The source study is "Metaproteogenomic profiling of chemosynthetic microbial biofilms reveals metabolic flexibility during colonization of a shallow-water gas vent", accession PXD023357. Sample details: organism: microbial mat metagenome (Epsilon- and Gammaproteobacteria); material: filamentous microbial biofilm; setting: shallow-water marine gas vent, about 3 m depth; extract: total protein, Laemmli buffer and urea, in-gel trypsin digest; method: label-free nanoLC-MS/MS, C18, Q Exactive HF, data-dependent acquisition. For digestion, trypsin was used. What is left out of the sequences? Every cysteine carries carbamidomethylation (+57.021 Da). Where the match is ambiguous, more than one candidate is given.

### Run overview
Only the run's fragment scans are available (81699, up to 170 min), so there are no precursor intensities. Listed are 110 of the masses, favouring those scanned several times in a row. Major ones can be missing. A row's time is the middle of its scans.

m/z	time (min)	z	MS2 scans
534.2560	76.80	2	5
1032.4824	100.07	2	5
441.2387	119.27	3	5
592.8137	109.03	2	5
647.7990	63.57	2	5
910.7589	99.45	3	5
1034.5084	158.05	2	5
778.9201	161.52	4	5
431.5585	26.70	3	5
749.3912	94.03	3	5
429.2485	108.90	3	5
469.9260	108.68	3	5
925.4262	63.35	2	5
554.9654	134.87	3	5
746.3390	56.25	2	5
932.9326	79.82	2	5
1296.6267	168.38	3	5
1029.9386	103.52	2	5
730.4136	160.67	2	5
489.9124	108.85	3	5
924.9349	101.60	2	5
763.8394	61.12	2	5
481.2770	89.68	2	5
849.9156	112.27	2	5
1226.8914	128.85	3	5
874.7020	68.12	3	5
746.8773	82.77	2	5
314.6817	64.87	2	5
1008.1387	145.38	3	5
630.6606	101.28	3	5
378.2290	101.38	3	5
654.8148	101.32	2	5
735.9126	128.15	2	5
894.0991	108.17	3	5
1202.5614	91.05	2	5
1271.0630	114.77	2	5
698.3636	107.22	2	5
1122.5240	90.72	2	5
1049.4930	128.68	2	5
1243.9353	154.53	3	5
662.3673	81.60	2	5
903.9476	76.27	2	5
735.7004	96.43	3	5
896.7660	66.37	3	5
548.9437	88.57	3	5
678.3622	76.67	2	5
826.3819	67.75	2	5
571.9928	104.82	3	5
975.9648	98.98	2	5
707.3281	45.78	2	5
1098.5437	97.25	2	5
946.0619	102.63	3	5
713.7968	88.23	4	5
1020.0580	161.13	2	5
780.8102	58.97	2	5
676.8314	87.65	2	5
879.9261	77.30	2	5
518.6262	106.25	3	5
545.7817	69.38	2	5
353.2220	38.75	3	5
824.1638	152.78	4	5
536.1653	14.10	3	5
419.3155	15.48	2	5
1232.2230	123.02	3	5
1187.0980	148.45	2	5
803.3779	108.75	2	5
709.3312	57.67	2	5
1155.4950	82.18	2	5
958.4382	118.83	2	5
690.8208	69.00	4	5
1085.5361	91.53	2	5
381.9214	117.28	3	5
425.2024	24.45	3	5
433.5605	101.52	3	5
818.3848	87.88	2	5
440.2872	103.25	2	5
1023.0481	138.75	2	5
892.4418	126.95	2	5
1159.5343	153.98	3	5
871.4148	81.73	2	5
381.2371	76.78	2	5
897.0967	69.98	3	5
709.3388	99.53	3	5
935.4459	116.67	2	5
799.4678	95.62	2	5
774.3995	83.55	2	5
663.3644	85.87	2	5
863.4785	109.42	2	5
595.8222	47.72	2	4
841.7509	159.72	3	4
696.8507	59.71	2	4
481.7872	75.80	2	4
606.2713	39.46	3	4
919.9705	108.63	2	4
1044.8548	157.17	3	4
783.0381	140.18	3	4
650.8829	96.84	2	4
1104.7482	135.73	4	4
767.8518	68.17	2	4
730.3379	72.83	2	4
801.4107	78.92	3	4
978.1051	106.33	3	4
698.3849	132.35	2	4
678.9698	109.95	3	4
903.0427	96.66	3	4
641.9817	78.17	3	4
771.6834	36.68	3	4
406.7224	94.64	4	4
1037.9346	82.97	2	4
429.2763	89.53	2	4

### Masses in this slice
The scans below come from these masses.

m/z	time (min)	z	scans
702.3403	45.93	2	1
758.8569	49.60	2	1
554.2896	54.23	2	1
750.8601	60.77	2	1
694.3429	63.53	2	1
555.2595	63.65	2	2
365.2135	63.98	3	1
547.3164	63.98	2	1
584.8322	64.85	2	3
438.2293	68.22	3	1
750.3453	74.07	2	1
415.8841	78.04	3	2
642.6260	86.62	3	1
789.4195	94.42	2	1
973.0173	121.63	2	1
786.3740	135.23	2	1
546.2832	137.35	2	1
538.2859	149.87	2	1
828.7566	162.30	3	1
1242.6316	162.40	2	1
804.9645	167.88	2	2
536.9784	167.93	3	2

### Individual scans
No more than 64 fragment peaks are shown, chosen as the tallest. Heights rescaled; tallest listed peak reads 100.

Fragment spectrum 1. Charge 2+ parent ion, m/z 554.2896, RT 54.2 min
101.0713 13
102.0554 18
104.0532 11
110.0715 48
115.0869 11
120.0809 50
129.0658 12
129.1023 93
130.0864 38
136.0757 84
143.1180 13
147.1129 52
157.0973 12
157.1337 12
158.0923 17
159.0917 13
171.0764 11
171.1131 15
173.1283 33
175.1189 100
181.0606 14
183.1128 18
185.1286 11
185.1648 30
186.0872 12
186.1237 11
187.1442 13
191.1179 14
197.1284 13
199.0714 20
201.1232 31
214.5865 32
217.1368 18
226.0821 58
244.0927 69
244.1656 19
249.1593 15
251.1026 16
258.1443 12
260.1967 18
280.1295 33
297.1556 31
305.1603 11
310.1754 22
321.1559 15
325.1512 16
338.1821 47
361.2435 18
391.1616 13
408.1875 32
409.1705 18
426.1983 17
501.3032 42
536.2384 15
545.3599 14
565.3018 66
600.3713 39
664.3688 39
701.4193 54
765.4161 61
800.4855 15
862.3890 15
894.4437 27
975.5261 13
Candidate: ENVTVGM(ox)TLK
Estimated confidence: almost certain
Explained peaks: a1 102.0554, immonium M 104.0532, y1-H2O 129.1023, y1-NH3 130.0864, y1 147.1129, b2-H2O 226.0821, b2 244.0927, internal TVG 258.1443, y2 260.1967, b3-H2O 325.1512, y3 361.2435, b4-H2O 426.1983, y5-CH4SO 501.3032, y5 565.3018, y6-CH4SO 600.3713, y6 664.3688, y7-CH4SO 701.4193, y7 765.4161, y8-CH4SO 800.4855

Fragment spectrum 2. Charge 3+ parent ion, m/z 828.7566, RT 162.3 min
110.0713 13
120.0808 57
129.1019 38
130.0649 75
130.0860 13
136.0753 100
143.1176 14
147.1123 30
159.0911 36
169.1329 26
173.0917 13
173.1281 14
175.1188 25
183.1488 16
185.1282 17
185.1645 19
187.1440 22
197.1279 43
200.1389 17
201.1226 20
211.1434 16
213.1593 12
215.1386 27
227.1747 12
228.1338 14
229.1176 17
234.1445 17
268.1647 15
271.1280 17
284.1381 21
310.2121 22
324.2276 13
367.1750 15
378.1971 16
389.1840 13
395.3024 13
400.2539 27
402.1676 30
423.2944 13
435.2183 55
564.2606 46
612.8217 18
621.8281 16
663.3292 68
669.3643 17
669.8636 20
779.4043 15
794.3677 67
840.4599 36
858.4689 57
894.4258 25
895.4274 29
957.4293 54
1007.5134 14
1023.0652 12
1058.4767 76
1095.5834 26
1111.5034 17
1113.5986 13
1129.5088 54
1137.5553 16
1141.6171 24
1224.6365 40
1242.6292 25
Candidate: VPLIGFSGSPWTLATYMVEGGSSK
Estimated confidence: almost certain
Explained peaks: immonium F 120.0808, y1-H2O 129.1019, y1-NH3 130.0860, immonium Y 136.0753, y1 147.1123, immonium W 159.0911, a2 169.1329, internal AT 173.0917, internal PL-CO 183.1488, internal LA 185.1282, internal TL-CO 187.1440, b2 197.1279, internal VE-CO 201.1226, internal PL 211.1434, internal TL 215.1386, internal LI 227.1747, internal VE 229.1176, y2 234.1445, internal PW 284.1381, b3 310.2121, internal PLI 324.2276, y4 378.1971, a4 395.3024, b4 423.2944, y5 435.2183, y6 564.2606, y7 663.3292, y8 794.3677, b9-H2O 840.4599, b9 858.4689, y9 957.4293, y10 1058.4767, y11-H2O 1111.5034, y11 1129.5088, b12-H2O 1224.6365, precursor²⁺ 1242.6292

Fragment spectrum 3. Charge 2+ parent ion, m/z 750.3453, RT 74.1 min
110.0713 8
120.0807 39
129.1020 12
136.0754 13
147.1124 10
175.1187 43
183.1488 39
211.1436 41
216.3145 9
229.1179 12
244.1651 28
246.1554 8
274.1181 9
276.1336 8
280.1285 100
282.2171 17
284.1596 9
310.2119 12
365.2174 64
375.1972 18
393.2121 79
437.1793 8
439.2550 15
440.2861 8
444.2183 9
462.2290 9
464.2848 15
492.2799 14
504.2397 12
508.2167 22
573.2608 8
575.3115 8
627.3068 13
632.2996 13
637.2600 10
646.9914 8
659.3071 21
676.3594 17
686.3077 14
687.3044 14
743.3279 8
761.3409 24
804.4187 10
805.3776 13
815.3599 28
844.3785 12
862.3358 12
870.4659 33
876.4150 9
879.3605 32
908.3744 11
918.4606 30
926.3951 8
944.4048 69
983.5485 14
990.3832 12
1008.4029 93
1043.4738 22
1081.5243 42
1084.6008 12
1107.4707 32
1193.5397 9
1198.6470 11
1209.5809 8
Candidate: (pyro)-QAPLVEQNEAM(ox)DR
Estimated confidence: almost certain
Explained peaks: y1 175.1187, b3 280.1285, internal PLV 310.2119, a4 365.2174, b4 393.2121, y3 437.1793, internal PLVE 439.2550, y4-CH4SO 444.2183, a5 464.2848, b5 492.2799, y4 508.2167, y5-CH4SO 573.2608, y11-CH4SO²⁺ 627.3068, y5 637.2600, y11²⁺ 659.3071, y12-NH3²⁺ 686.3077, y6-CH4SO 687.3044, y7-CH4SO 815.3599, y7-NH3 862.3358, y7 879.3605, y8-CH4SO 944.4048, y8-H2O 990.3832, y8 1008.4029, y9-CH4SO 1043.4738, y9 1107.4707
Probably mixed in: GSFQYNQTLSEAR, 2+, precursor 750.86. Ions: y2 246.1554, y3 375.1972, y4 462.2290, y5 575.3115, y6 676.3594, y7 804.4187, y8 918.4606, b8 926.3951, y9 1081.5243, y10 1209.5809

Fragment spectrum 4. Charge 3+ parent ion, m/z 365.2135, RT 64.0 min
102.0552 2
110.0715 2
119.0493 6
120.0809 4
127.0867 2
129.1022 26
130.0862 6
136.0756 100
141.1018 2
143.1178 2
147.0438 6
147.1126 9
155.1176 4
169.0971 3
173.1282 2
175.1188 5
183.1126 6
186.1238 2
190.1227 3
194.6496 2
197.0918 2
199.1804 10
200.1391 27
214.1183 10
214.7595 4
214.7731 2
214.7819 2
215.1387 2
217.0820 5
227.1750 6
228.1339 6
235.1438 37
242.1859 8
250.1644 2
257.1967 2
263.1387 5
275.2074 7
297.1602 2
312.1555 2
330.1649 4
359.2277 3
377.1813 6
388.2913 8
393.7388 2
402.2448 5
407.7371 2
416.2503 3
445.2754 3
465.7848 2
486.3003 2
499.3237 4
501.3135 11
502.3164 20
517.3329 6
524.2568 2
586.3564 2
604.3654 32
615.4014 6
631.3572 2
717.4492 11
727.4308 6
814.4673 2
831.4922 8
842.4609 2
Candidate: YVNLSELKK
Estimated confidence: almost certain
Explained peaks: immonium E 102.0552, y1-H2O 129.1022, y1-NH3 130.0862, immonium Y 136.0756, y1 147.1126, internal VN-CO 186.1238, y3²⁺ 194.6496, internal NL-CO 200.1391, internal VN 214.1183, internal SE 217.0820, internal NL 228.1339, a2 235.1438, internal LK 242.1859, y4-H2O²⁺ 250.1644, y2-H2O 257.1967, b2 263.1387, y2 275.2074, internal LSE-H2O 312.1555, internal LSE 330.1649, y6²⁺ 359.2277, b3 377.1813, y3 388.2913, y7-NH3²⁺ 407.7371, y7²⁺ 416.2503, y8²⁺ 465.7848, y4-H2O 499.3237, y4 517.3329, y5-H2O 586.3564, y5 604.3654, y6 717.4492, y7-NH3 814.4673, y7 831.4922

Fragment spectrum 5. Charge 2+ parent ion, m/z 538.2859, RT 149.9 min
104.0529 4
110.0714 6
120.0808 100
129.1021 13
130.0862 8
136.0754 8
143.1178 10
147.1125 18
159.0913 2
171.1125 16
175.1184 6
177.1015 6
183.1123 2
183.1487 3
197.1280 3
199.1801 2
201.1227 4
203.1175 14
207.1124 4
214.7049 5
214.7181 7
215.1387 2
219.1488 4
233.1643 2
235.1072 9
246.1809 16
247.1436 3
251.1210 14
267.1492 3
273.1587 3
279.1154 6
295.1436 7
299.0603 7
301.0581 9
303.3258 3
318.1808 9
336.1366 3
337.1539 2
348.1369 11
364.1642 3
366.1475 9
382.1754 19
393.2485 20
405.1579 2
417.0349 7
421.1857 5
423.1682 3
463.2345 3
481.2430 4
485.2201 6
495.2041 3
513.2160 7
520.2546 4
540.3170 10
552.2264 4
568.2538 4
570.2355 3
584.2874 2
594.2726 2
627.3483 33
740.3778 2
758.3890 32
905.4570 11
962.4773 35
Candidate: IGFMSFFVK
Estimated confidence: about even
Alternatives: LGFMSFFVK, about even
Leucine and isoleucine cannot be told apart here.
Explained peaks under the best match: immonium M 104.0529, immonium F 120.0808, y1-H2O 129.1021, y1-NH3 130.0862, a2 143.1178, y1 147.1125, b2 171.1125, internal SF-CO 207.1124, internal FV-CO 219.1488, internal SF 235.1072, y2 246.1809, internal FV 247.1436, internal FM-CO 251.1210, internal FF-CO 267.1492, internal FM 279.1154, internal FF 295.1436, b3 318.1808, internal GFM 336.1366, internal FMS-H2O 348.1369, internal SFF-H2O 364.1642, internal FMS 366.1475, internal SFF 382.1754, y3 393.2485, internal GFMS 423.1682, internal SFFV 481.2430, internal FMSF 513.2160, y4 540.3170, y5 627.3483, y6-H2O 740.3778, y6 758.3890, y7 905.4570, y8 962.4773

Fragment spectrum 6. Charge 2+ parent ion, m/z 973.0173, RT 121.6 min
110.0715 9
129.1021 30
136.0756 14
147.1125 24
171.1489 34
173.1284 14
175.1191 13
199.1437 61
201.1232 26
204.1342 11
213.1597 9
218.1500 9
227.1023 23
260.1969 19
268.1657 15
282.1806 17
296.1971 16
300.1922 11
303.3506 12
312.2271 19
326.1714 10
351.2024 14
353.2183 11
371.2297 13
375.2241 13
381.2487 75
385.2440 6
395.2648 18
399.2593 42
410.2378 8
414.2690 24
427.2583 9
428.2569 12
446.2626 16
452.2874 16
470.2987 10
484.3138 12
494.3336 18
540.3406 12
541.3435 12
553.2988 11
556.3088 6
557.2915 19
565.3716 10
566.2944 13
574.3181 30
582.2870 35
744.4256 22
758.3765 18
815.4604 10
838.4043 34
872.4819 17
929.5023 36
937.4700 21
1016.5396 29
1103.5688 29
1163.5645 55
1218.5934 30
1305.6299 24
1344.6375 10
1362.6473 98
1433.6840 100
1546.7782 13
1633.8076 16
Candidate: VVLSIAGSDSSGGAGIQADLK
Estimated confidence: almost certain
Explained peaks: y1-H2O 129.1021, y1 147.1125, a2 171.1489, internal LS-CO 173.1284, b2 199.1437, internal LS 201.1232, internal VL 213.1597, y2 260.1969, internal VLS-H2O 282.1806, internal VLS 300.1922, b3 312.2271, y3 375.2241, b4-H2O 381.2487, internal LSIA 385.2440, b4 399.2593, y4 446.2626, b5-H2O 494.3336, y5-H2O 556.3088, y5-NH3 557.2915, b6-H2O 565.3716, y5 574.3181, y7 744.4256, y8 815.4604, y9 872.4819, b10 929.5023, y12 1103.5688, y13 1218.5934, y14 1305.6299, y15-H2O 1344.6375, y15 1362.6473, y16 1433.6840, y17 1546.7782, y18 1633.8076

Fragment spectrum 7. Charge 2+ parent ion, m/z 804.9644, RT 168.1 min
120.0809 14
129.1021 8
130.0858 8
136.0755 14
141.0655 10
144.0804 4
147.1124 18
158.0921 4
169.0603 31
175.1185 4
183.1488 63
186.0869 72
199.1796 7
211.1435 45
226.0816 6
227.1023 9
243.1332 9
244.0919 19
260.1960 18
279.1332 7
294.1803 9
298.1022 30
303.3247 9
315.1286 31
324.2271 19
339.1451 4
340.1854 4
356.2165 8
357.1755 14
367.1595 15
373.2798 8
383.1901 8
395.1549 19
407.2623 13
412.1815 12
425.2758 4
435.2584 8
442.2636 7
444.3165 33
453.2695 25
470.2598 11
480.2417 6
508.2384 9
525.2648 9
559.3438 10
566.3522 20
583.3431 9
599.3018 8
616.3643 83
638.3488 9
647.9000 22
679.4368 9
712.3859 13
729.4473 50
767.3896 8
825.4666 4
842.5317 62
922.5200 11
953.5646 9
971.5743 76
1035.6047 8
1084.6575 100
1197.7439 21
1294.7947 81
Candidate: ANEPILELLGDALLK
Estimated confidence: almost certain
Explained peaks: y1-H2O 129.1021, y1-NH3 130.0858, y1 147.1124, a2 158.0921, b2-NH3 169.0603, internal PI-CO 183.1488, b2 186.0869, internal PI 211.1435, internal NE-H2O 226.0816, internal EP 227.1023, internal LE 243.1332, internal NE 244.0919, y2 260.1960, b3-NH3 298.1022, b3 315.1286, internal PIL 324.2271, internal EPI 340.1854, internal ILE 356.2165, internal LGDA 357.1755, y3 373.2798, b4-NH3 395.1549, b4 412.1815, y4 444.3165, internal EPIL 453.2695, b5-NH3 508.2384, b5 525.2648, y5 559.3438, internal PILEL 566.3522, y6 616.3643, b6 638.3488, y12²⁺ 647.9000, internal PILELL 679.4368, y7 729.4473, b7 767.3896, y8 842.5317, y9-H2O 953.5646, y9 971.5743, y10 1084.6575, y11 1197.7439, y12 1294.7947

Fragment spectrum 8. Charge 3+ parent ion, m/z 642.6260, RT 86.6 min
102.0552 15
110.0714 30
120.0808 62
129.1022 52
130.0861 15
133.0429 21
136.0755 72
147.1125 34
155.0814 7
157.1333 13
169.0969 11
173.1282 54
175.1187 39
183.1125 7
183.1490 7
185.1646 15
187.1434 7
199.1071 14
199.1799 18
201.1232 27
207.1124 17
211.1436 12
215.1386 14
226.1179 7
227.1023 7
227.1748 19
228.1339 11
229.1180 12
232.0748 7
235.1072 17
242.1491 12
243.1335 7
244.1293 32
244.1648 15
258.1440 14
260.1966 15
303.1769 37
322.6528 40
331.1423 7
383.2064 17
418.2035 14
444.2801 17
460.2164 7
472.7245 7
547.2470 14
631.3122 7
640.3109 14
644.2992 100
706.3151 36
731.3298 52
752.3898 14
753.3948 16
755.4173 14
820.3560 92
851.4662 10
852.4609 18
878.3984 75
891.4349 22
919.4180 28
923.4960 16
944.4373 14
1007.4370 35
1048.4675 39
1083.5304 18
Candidate: ARDFTDNVEFSPEDAGR
Estimated confidence: almost certain
Explained peaks: immonium E 102.0552, immonium F 120.0808, y1 175.1187, internal PE-CO 199.1071, internal VE-CO 201.1232, internal FS-CO 207.1124, internal PE 227.1023, internal VE 229.1180, internal FS 235.1072, y3 303.1769, y6²⁺ 322.6528, y4 418.2035, b8²⁺ 460.2164, y5 547.2470, y6 644.2992, b6 706.3151, y7 731.3298, b7 820.3560, y8 878.3984, a8 891.4349, b8 919.4180, y9 1007.4370, b9 1048.4675

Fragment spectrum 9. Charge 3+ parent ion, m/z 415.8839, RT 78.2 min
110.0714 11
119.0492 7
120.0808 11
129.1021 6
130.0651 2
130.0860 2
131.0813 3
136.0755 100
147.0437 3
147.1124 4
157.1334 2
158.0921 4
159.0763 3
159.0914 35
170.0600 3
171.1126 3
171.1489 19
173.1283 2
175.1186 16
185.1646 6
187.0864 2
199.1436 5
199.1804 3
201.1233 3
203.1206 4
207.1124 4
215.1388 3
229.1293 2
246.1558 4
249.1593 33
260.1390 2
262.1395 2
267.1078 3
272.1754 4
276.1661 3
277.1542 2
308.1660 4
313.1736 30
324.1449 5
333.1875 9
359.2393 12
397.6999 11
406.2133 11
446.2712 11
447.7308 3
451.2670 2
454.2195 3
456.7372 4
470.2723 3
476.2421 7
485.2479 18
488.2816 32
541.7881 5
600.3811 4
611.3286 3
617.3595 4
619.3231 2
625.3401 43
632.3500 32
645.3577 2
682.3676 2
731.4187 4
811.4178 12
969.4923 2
Candidate: YLGTWHEIAR
Estimated confidence: almost certain
Explained peaks: immonium H 110.0714, internal GT-CO 131.0813, immonium Y 136.0755, y1-NH3 158.0921, internal GT 159.0763, immonium W 159.0914, internal LG 171.1126, y1 175.1186, y2-NH3 229.1293, y2 246.1558, a2 249.1593, internal HE 267.1078, b2 277.1542, y5²⁺ 313.1736, internal WH 324.1449, y3 359.2393, y6-NH3²⁺ 397.6999, y6²⁺ 406.2133, y7-H2O²⁺ 447.7308, y7²⁺ 456.7372, y4-H2O 470.2723, y8-H2O²⁺ 476.2421, y8²⁺ 485.2479, y4 488.2816, y9²⁺ 541.7881, y5 625.3401, y6 811.4178, y8 969.4923

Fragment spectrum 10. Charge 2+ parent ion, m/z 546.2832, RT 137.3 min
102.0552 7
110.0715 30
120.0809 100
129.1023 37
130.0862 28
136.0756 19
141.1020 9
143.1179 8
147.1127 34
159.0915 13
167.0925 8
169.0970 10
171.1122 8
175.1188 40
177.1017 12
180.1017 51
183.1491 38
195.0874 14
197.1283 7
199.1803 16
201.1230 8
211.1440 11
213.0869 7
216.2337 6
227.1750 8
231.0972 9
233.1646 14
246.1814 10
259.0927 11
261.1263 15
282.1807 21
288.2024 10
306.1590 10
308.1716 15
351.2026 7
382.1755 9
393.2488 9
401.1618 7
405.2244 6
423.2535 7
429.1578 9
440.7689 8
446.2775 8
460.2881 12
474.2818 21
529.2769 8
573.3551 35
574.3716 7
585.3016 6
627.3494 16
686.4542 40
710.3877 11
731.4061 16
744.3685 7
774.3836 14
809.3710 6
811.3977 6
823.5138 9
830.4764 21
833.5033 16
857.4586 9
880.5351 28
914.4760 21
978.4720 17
Candidate: IGFM(ox)SFFVK
Estimated confidence: about even
Alternatives: LGFM(ox)SFFVK, about even
Leucine and isoleucine cannot be told apart here.
Explained peaks under the best match: immonium F 120.0809, y1-H2O 129.1023, y1-NH3 130.0862, a2 143.1179, y1 147.1127, b2 171.1122, y2 246.1814, internal SFF 382.1755, y3 393.2488, y5 627.3494, y6-CH4SO 710.3877, y6 774.3836, y7-CH4SO 857.4586, y8-CH4SO 914.4760, y8 978.4720

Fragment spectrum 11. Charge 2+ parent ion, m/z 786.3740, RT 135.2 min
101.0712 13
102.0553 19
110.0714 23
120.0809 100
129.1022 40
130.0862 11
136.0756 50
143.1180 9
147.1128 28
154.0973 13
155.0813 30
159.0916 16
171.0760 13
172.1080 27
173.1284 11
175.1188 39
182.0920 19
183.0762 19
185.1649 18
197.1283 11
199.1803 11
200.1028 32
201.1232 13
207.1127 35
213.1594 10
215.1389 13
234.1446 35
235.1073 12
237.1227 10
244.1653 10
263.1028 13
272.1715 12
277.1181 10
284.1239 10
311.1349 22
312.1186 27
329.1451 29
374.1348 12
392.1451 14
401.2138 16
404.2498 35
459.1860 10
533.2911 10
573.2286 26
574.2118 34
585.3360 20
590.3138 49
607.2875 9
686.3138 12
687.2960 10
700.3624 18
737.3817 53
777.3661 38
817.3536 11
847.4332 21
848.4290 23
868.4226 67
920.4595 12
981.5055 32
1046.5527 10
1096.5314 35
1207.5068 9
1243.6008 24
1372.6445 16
Candidate: QAEFDIMFGEGISK
Estimated confidence: almost certain
Explained peaks: a1 101.0712, immonium E 102.0553, immonium F 120.0809, y1-H2O 129.1022, y1-NH3 130.0862, y1 147.1128, a2 172.1080, internal IS-CO 173.1284, b2-H2O 182.0920, b2-NH3 183.0762, b2 200.1028, internal IS 201.1232, y2 234.1446, internal FD-CO 235.1073, internal FD 263.1028, internal EF 277.1181, b3-H2O 311.1349, b3-NH3 312.1186, b3 329.1451, internal EFD-H2O 374.1348, internal EFD 392.1451, y4 404.2498, b4-NH3 459.1860, y5 533.2911, b5-H2O 573.2286, b5-NH3 574.2118, y6 590.3138, b6-H2O 686.3138, b6-NH3 687.2960, y7 737.3817, precursor-H2O²⁺ 777.3661, b7-H2O 817.3536, y8 868.4226, y9 981.5055, y10 1096.5314, b11-H2O 1207.5068, y11 1243.6008, y12 1372.6445

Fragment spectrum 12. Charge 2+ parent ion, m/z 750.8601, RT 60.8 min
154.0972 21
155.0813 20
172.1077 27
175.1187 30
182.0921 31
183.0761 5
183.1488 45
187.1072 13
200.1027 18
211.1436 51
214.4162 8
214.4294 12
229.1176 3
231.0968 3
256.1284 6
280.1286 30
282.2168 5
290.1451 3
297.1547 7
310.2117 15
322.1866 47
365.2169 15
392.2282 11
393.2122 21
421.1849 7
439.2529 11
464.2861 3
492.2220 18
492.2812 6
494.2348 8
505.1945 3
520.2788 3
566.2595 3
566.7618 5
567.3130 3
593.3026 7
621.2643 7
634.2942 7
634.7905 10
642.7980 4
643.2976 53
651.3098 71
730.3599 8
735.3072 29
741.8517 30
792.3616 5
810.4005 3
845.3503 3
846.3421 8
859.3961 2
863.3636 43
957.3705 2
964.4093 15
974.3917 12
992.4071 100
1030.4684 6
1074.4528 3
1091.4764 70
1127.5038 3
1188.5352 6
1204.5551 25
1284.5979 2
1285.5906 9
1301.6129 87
Candidate: QAPLVEQNEAMDR
Estimated confidence: almost certain
Explained peaks: a2 172.1077, y1 175.1187, b2-H2O 182.0921, b2-NH3 183.0761, internal PL-CO 183.1488, b2 200.1027, internal PL 211.1436, internal VE 229.1176, b3-NH3 280.1286, y2 290.1451, b3 297.1547, internal PLV 310.2117, b4-H2O 392.2282, b4-NH3 393.2122, y3 421.1849, internal PLVE 439.2529, y4 492.2220, b5-NH3 492.2812, internal PLVEQ 567.3130, y5 621.2643, y11-NH3²⁺ 642.7980, y11²⁺ 651.3098, y6 735.3072, precursor-H2O²⁺ 741.8517, y7-H2O 845.3503, y7-NH3 846.3421, y7 863.3636, y8-H2O 974.3917, y8 992.4071, y9-NH3 1074.4528, y9 1091.4764, y10 1204.5551, y11 1301.6129

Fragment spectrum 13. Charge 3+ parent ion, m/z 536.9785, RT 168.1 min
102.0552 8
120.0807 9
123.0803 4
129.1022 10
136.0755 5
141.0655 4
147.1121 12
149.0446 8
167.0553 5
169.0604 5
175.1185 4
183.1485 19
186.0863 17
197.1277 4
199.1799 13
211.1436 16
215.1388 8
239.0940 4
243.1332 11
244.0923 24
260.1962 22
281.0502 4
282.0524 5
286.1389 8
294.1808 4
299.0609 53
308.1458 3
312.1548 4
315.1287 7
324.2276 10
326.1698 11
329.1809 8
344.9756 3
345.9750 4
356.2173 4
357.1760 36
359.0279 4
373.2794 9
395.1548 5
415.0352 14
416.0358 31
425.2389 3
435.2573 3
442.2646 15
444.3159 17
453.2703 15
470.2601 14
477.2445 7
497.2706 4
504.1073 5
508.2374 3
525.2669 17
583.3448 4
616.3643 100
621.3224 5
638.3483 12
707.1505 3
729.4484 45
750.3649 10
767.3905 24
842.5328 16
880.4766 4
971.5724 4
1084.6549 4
Same neutral mass as scan 7, at another charge and at about the same time. Shared peaks include scan 7's y2, y3, y4, y6, y7, y8, y9 and y10.
Candidate: ANEPILELLGDALLK
Estimated confidence: almost certain
Explained peaks: immonium E 102.0552, y1-H2O 129.1022, y1 147.1121, b2-NH3 169.0604, internal PI-CO 183.1485, b2 186.0863, internal PI 211.1436, internal LE-CO 215.1388, internal LE 243.1332, internal NE 244.0923, y2 260.1962, internal LGD 286.1389, b3 315.1287, internal PIL 324.2276, internal ILE 356.2173, internal LGDA 357.1760, y3 373.2794, b4-NH3 395.1548, y4 444.3159, internal EPIL 453.2703, a5 497.2706, b5-NH3 508.2374, b5 525.2669, y6 616.3643, b6-NH3 621.3224, b6 638.3483, y7 729.4484, b7-NH3 750.3649, b7 767.3905, y8 842.5328, b8 880.4766, y9 971.5724, y10 1084.6549

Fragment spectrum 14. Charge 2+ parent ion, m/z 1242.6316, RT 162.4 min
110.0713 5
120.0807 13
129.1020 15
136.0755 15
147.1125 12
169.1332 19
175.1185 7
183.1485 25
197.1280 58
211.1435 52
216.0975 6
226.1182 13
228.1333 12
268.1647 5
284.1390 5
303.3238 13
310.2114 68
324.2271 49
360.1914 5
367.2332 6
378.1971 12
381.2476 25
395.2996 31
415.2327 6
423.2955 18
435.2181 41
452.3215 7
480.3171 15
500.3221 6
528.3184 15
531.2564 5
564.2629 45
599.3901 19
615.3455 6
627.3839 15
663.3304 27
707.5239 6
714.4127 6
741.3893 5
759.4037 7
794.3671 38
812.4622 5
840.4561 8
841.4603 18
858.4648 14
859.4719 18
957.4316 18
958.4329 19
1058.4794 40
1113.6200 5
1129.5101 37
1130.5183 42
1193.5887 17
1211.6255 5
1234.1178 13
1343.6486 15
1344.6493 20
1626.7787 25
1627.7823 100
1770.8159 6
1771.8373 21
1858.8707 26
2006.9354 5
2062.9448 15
Same neutral mass as scan 2, in a different charge state and at about the same time. The peaks in common include scan 2's y4, y5, y6, y7, y8, y9, y10 and y11.
Candidate: VPLIGFSGSPWTLATYMVEGGSSK
Estimated confidence: almost certain
Explained peaks: immonium F 120.0807, y1-H2O 129.1020, immonium Y 136.0755, y1 147.1125, a2 169.1332, internal PL-CO 183.1485, b2 197.1280, internal PL 211.1435, internal PW 284.1390, b3 310.2114, internal PLI 324.2271, y4 378.1971, internal PLIG 381.2476, a4 395.2996, b4 423.2955, y5 435.2181, a5 452.3215, b5 480.3171, internal PLIGF 528.3184, y6 564.2629, a6 599.3901, internal PLIGFS 615.3455, b6 627.3839, y7 663.3304, b7 714.4127, y8 794.3671, b9-H2O 840.4561, b9 858.4648, y9 957.4316, y9 iso1 958.4329, y10 1058.4794, y11 1129.5101, y11 iso1 1130.5183, precursor-NH3²⁺ 1234.1178, y13 1343.6486, y13 iso1 1344.6493, y15 1626.7787, y17 1770.8159

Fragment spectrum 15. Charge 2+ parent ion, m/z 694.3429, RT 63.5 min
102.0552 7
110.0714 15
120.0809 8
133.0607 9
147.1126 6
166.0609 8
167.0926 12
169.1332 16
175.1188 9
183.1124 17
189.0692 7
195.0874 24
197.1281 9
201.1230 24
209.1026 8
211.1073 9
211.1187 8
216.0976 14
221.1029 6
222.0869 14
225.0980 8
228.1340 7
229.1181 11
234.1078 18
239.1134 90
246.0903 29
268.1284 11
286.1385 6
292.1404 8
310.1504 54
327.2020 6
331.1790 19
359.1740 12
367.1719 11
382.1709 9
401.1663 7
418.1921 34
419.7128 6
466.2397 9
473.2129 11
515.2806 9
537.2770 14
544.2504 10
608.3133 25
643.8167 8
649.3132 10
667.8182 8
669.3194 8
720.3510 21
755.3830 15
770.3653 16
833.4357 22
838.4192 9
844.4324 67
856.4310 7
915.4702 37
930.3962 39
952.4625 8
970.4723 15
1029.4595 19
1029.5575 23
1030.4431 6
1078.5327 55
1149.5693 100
Candidate: THAYAPMQEIAR
Estimated confidence: almost certain
Explained peaks: immonium E 102.0552, immonium H 110.0714, y1 175.1188, internal HA 209.1026, a2 211.1187, b2-H2O 221.1029, b2 239.1134, b3-H2O 292.1404, b3 310.1504, b4 473.2129, b5 544.2504, y11²⁺ 643.8167, y7 844.4324, y8 915.4702, y9 1078.5327, y10 1149.5693
Probably mixed in: MGGLVCTSSNAYK, 2+, precursor 694.32. Ions: y1 147.1126, b2 189.0692, b3 246.0903, b4 359.1740, y6 669.3194, y7 770.3653, y8 930.3962, y9 1029.4595

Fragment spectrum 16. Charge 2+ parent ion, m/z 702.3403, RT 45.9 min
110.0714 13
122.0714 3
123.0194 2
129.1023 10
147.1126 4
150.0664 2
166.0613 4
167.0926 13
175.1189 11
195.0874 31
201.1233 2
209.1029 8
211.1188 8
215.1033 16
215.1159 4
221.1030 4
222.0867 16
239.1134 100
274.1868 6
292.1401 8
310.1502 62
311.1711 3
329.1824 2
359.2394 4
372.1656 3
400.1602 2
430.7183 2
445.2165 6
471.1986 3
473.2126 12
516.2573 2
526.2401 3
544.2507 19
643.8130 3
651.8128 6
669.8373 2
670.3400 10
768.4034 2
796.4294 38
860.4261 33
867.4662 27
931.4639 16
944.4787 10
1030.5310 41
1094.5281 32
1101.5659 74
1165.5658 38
Against scan 15, this peptide measures about 15.99 Da heavier. Recurring here: scan 15's b2, b3, b4, b5 and y1. Moved by the same mass, divided by the ion's charge: scan 15's y7 to 860.4261, y8 to 931.4639, y9 to 1094.5281, y10 to 1165.5658, y11²⁺ to 651.8128.
Candidate: THAYAPM(ox)QEIAR
Estimated confidence: almost certain
Explained peaks: immonium H 110.0714, y1 175.1189, internal HA 209.1029, a2 211.1188, b2-H2O 221.1030, b2 239.1134, b3-H2O 292.1401, b3 310.1502, y3 359.2394, internal HAY 372.1656, y7²⁺ 430.7183, a4 445.2165, b4 473.2126, a5 516.2573, b5-H2O 526.2401, b5 544.2507, y11²⁺ 651.8128, precursor-CH4SO²⁺ 670.3400, y7-CH4SO 796.4294, y7 860.4261, y8-CH4SO 867.4662, y8 931.4639, y9-CH4SO 1030.5310, y9 1094.5281, y10-CH4SO 1101.5659, y10 1165.5658

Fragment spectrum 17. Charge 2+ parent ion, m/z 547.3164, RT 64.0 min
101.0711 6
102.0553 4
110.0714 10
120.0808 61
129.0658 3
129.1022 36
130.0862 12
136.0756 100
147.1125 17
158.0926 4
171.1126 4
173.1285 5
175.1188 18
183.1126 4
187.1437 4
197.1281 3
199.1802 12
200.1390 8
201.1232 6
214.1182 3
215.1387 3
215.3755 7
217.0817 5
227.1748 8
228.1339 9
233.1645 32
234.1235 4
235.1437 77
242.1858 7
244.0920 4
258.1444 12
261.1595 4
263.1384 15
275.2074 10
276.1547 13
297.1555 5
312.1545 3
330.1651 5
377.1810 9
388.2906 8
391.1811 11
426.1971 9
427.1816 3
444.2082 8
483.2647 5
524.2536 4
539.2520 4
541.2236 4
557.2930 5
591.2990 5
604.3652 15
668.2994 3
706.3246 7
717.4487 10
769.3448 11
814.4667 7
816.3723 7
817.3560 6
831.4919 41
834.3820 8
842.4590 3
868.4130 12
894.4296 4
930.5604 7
The same neutral mass as scan 4, at another charge and at about the same time. Shared peaks include scan 4's b2, b3, y1, y2, y3, y5, y6 and y7.
Candidate: YVNLSELKK
Estimated confidence: almost certain
Explained peaks: immonium E 102.0553, y1-H2O 129.1022, y1-NH3 130.0862, immonium Y 136.0756, y1 147.1125, internal LS-CO 173.1285, internal LS-H2O 183.1126, internal NL-CO 200.1390, internal LS 201.1232, internal VN 214.1182, internal SE 217.0817, internal NL 228.1339, a2 235.1437, internal LK 242.1858, b2 263.1384, y2 275.2074, internal LSE-H2O 312.1545, internal LSE 330.1651, b3 377.1810, y3 388.2906, internal NLSE 444.2082, y5 604.3652, y6 717.4487, y7-NH3 814.4667, y7 831.4919, y8 930.5604

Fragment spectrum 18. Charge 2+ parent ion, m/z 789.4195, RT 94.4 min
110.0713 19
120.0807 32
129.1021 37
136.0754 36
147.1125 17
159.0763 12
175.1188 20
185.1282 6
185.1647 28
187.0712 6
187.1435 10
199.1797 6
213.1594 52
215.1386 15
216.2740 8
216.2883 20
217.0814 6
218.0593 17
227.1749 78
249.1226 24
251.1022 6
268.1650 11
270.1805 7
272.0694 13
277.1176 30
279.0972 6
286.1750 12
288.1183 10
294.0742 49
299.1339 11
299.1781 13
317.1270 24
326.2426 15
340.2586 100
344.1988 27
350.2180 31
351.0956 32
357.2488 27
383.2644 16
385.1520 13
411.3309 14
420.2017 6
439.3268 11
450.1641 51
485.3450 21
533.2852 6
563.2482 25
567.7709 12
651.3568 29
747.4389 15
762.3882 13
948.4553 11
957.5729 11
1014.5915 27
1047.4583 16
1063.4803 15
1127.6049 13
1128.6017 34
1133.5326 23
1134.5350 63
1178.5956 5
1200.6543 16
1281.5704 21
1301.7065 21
Candidate: FQ(deam)TGEGPIFDKPIK
Estimated confidence: more likely than not
Alternatives: FQTGEGPIFDKPIK via the M+1 peak, less likely
Either deamidation, or the instrument picked a heavier isotope.
Explained peaks under the best match: immonium F 120.0807, y1-H2O 129.1021, y1 147.1125, a2 249.1226, b2 277.1176, y3 357.2488, y4 485.3450, y12²⁺ 651.3568, y6 747.4389, y8 957.5729, y9 1014.5915, y11 1200.6543, y12 1301.7065

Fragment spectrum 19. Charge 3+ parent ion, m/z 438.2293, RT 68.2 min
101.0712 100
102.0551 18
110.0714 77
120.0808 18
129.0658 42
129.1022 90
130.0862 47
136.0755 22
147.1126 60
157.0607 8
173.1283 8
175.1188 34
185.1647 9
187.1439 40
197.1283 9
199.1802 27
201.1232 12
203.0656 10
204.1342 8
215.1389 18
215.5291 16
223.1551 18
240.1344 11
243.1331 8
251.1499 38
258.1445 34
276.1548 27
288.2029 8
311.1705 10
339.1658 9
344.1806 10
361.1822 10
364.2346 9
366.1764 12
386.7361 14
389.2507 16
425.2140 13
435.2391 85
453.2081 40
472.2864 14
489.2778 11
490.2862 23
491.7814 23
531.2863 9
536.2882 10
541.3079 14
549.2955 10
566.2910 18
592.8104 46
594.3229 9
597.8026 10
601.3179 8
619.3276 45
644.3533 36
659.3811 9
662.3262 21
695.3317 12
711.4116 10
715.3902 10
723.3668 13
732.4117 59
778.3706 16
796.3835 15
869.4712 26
Candidate: GASDIHIETLEK
Estimated confidence: almost certain
Explained peaks: a2 101.0712, immonium E 102.0551, immonium H 110.0714, b2 129.0658, y1-H2O 129.1022, y1-NH3 130.0862, y1 147.1126, internal TL-CO 187.1439, internal TL-H2O 197.1283, internal SD 203.0656, internal TL 215.1389, internal IH-CO 223.1551, internal IE 243.1331, internal IH 251.1499, y2-H2O 258.1445, y2 276.1548, internal IET 344.1806, internal IHI 364.2346, internal DIH 366.1764, y7²⁺ 435.2391, internal SDIH 453.2081, y4 490.2862, y8²⁺ 491.7814, y9²⁺ 549.2955, y10²⁺ 592.8104, y5-H2O 601.3179, y5 619.3276, y6-NH3 715.3902, y6 732.4117, y7 869.4712
Probably mixed in: RLGVDLGLKGER, 3+, precursor 438.26. Ions: y1 175.1188, y3 361.1822, y4 489.2778, b5 541.3079, y6 659.3811, b7 711.4116

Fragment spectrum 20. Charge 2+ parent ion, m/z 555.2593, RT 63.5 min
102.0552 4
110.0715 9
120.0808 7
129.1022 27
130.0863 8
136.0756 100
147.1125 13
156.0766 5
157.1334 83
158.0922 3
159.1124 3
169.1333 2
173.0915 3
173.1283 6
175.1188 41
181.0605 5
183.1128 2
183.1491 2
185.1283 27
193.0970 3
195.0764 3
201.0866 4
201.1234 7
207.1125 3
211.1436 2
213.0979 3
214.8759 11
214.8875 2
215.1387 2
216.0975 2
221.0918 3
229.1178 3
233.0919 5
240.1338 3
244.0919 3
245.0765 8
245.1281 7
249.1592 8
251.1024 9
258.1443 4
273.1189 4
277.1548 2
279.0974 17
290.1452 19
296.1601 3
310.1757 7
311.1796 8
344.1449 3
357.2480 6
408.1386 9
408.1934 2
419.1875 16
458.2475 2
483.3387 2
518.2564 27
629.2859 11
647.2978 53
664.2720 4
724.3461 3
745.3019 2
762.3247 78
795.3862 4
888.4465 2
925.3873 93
Candidate: ALYDEVEDR
Estimated confidence: almost certain
Explained peaks: immonium E 102.0552, immonium Y 136.0756, a2 157.1334, y1-NH3 158.0922, y1 175.1188, b2 185.1283, internal EV-CO 201.1234, internal EV 229.1178, internal DE 245.0765, internal LY-CO 249.1592, internal YD-CO 251.1024, y2-NH3 273.1189, internal LY 277.1548, internal YD 279.0974, y2 290.1452, internal DEV 344.1449, internal YDE 408.1386, y3 419.1875, y4 518.2564, y5-H2O 629.2859, y5 647.2978, y6-NH3 745.3019, y6 762.3247, y7 925.3873

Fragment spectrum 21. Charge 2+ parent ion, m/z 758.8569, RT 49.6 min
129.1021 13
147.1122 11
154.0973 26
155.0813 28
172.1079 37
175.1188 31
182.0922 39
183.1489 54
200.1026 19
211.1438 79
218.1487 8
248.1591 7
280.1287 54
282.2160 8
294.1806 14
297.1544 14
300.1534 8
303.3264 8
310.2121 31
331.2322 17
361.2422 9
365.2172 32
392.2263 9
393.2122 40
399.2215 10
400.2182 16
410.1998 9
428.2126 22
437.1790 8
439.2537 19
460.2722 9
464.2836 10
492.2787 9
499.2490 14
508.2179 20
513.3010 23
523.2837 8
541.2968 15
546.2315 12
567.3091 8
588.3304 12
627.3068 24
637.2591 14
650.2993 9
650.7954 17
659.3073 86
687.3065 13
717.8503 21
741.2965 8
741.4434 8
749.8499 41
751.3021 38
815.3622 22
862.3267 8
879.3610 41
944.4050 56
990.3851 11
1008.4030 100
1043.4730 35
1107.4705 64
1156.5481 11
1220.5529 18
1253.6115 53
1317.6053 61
Against scan 12, this peptide measures about 15.99 Da heavier. Recurring here: scan 12's b2, b3 and y1. Shifted by that mass: scan 12's y3 to 437.1790, y4 to 508.2179, y5 to 637.2591, y6 to 751.3021, y7 to 879.3610.
Candidate: QAPLVEQNEAM(ox)DR
Estimated confidence: almost certain
Explained peaks: a2 172.1079, y1 175.1188, b2-H2O 182.0922, internal PL-CO 183.1489, b2 200.1026, internal PL 211.1438, b3-NH3 280.1287, b3 297.1544, internal PLV 310.2121, b4-H2O 392.2263, b4-NH3 393.2122, y3 437.1790, internal PLVE 439.2537, b5-NH3 492.2787, y4 508.2179, internal PLVEQ 567.3091, y11-CH4SO²⁺ 627.3068, y5 637.2591, y11-H2O²⁺ 650.2993, y11-NH3²⁺ 650.7954, y11²⁺ 659.3073, y6-CH4SO 687.3065, precursor-H2O²⁺ 749.8499, y6 751.3021, y7-CH4SO 815.3622, y7-NH3 862.3267, y7 879.3610, y8-CH4SO 944.4050, y8-H2O 990.3851, y8 1008.4030, y9-CH4SO 1043.4730, y9 1107.4705, y10 1220.5529, y11-CH4SO 1253.6115, y11 1317.6053

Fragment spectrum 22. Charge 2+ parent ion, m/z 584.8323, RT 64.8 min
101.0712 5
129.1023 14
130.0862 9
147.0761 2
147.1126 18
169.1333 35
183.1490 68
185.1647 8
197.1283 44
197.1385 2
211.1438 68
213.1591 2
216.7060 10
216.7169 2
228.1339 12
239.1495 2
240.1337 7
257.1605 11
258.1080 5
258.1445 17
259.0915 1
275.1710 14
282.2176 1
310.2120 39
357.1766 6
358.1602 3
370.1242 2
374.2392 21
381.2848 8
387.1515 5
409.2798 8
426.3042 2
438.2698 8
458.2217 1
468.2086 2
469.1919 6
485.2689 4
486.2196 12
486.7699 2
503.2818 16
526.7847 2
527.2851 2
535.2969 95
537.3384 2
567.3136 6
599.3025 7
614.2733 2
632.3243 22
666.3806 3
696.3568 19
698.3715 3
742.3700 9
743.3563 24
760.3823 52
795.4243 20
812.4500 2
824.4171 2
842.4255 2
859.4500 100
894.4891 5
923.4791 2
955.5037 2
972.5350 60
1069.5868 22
Candidate: VPLVQEEVQK
Estimated confidence: almost certain
Explained peaks: immonium Q 101.0712, y1-H2O 129.1023, y1-NH3 130.0862, y1 147.1126, a2 169.1333, internal PL-CO 183.1490, internal LV-CO 185.1647, b2 197.1283, internal PL 211.1438, internal LV 213.1591, internal VQ 228.1339, y2-H2O 257.1605, internal QE 258.1080, y2-NH3 258.1445, internal EE 259.0915, y2 275.1710, a3 282.2176, b3 310.2120, internal VQE 357.1766, internal EEV 358.1602, y3 374.2392, a4 381.2848, internal QEE 387.1515, b4 409.2798, internal PLVQ 438.2698, y4-H2O 485.2689, internal VQEE 486.2196, y8²⁺ 486.7699, y4 503.2818, y9-NH3²⁺ 526.7847, y9-NH3²⁺ iso1 527.2851, y9²⁺ 535.2969, b5 537.3384, internal PLVQE 567.3136, y5 632.3243, b6 666.3806, internal PLVQEE 696.3568, y6-H2O 742.3700, y6-NH3 743.3563, y6 760.3823, b7 795.4243, y7-NH3 842.4255, y7 859.4500, b8 894.4891, y8-NH3 955.5037, y8 972.5350, y9 1069.5868

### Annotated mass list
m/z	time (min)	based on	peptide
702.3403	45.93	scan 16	THAYAPM(ox)QEIAR
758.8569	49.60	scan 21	QAPLVEQNEAM(ox)DR
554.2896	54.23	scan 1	ENVTVGM(ox)TLK
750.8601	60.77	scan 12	QAPLVEQNEAMDR
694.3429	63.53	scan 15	THAYAPMQEIAR
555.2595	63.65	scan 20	ALYDEVEDR
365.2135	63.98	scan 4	YVNLSELKK
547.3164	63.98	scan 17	YVNLSELKK
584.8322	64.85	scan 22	VPLVQEEVQK
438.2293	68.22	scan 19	GASDIHIETLEK
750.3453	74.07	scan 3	(pyro)-QAPLVEQNEAM(ox)DR
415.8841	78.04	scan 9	YLGTWHEIAR
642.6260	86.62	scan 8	ARDFTDNVEFSPEDAGR
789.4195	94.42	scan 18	FQ(deam)TGEGPIFDKPIK (uncertain)
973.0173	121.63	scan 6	VVLSIAGSDSSGGAGIQADLK
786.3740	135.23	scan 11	QAEFDIMFGEGISK
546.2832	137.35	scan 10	IGFM(ox)SFFVK (I or L uncertain)
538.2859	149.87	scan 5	IGFMSFFVK (I or L uncertain)
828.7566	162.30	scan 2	VPLIGFSGSPWTLATYMVEGGSSK
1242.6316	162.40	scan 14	VPLIGFSGSPWTLATYMVEGGSSK
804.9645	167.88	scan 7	ANEPILELLGDALLK
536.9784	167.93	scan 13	ANEPILELLGDALLK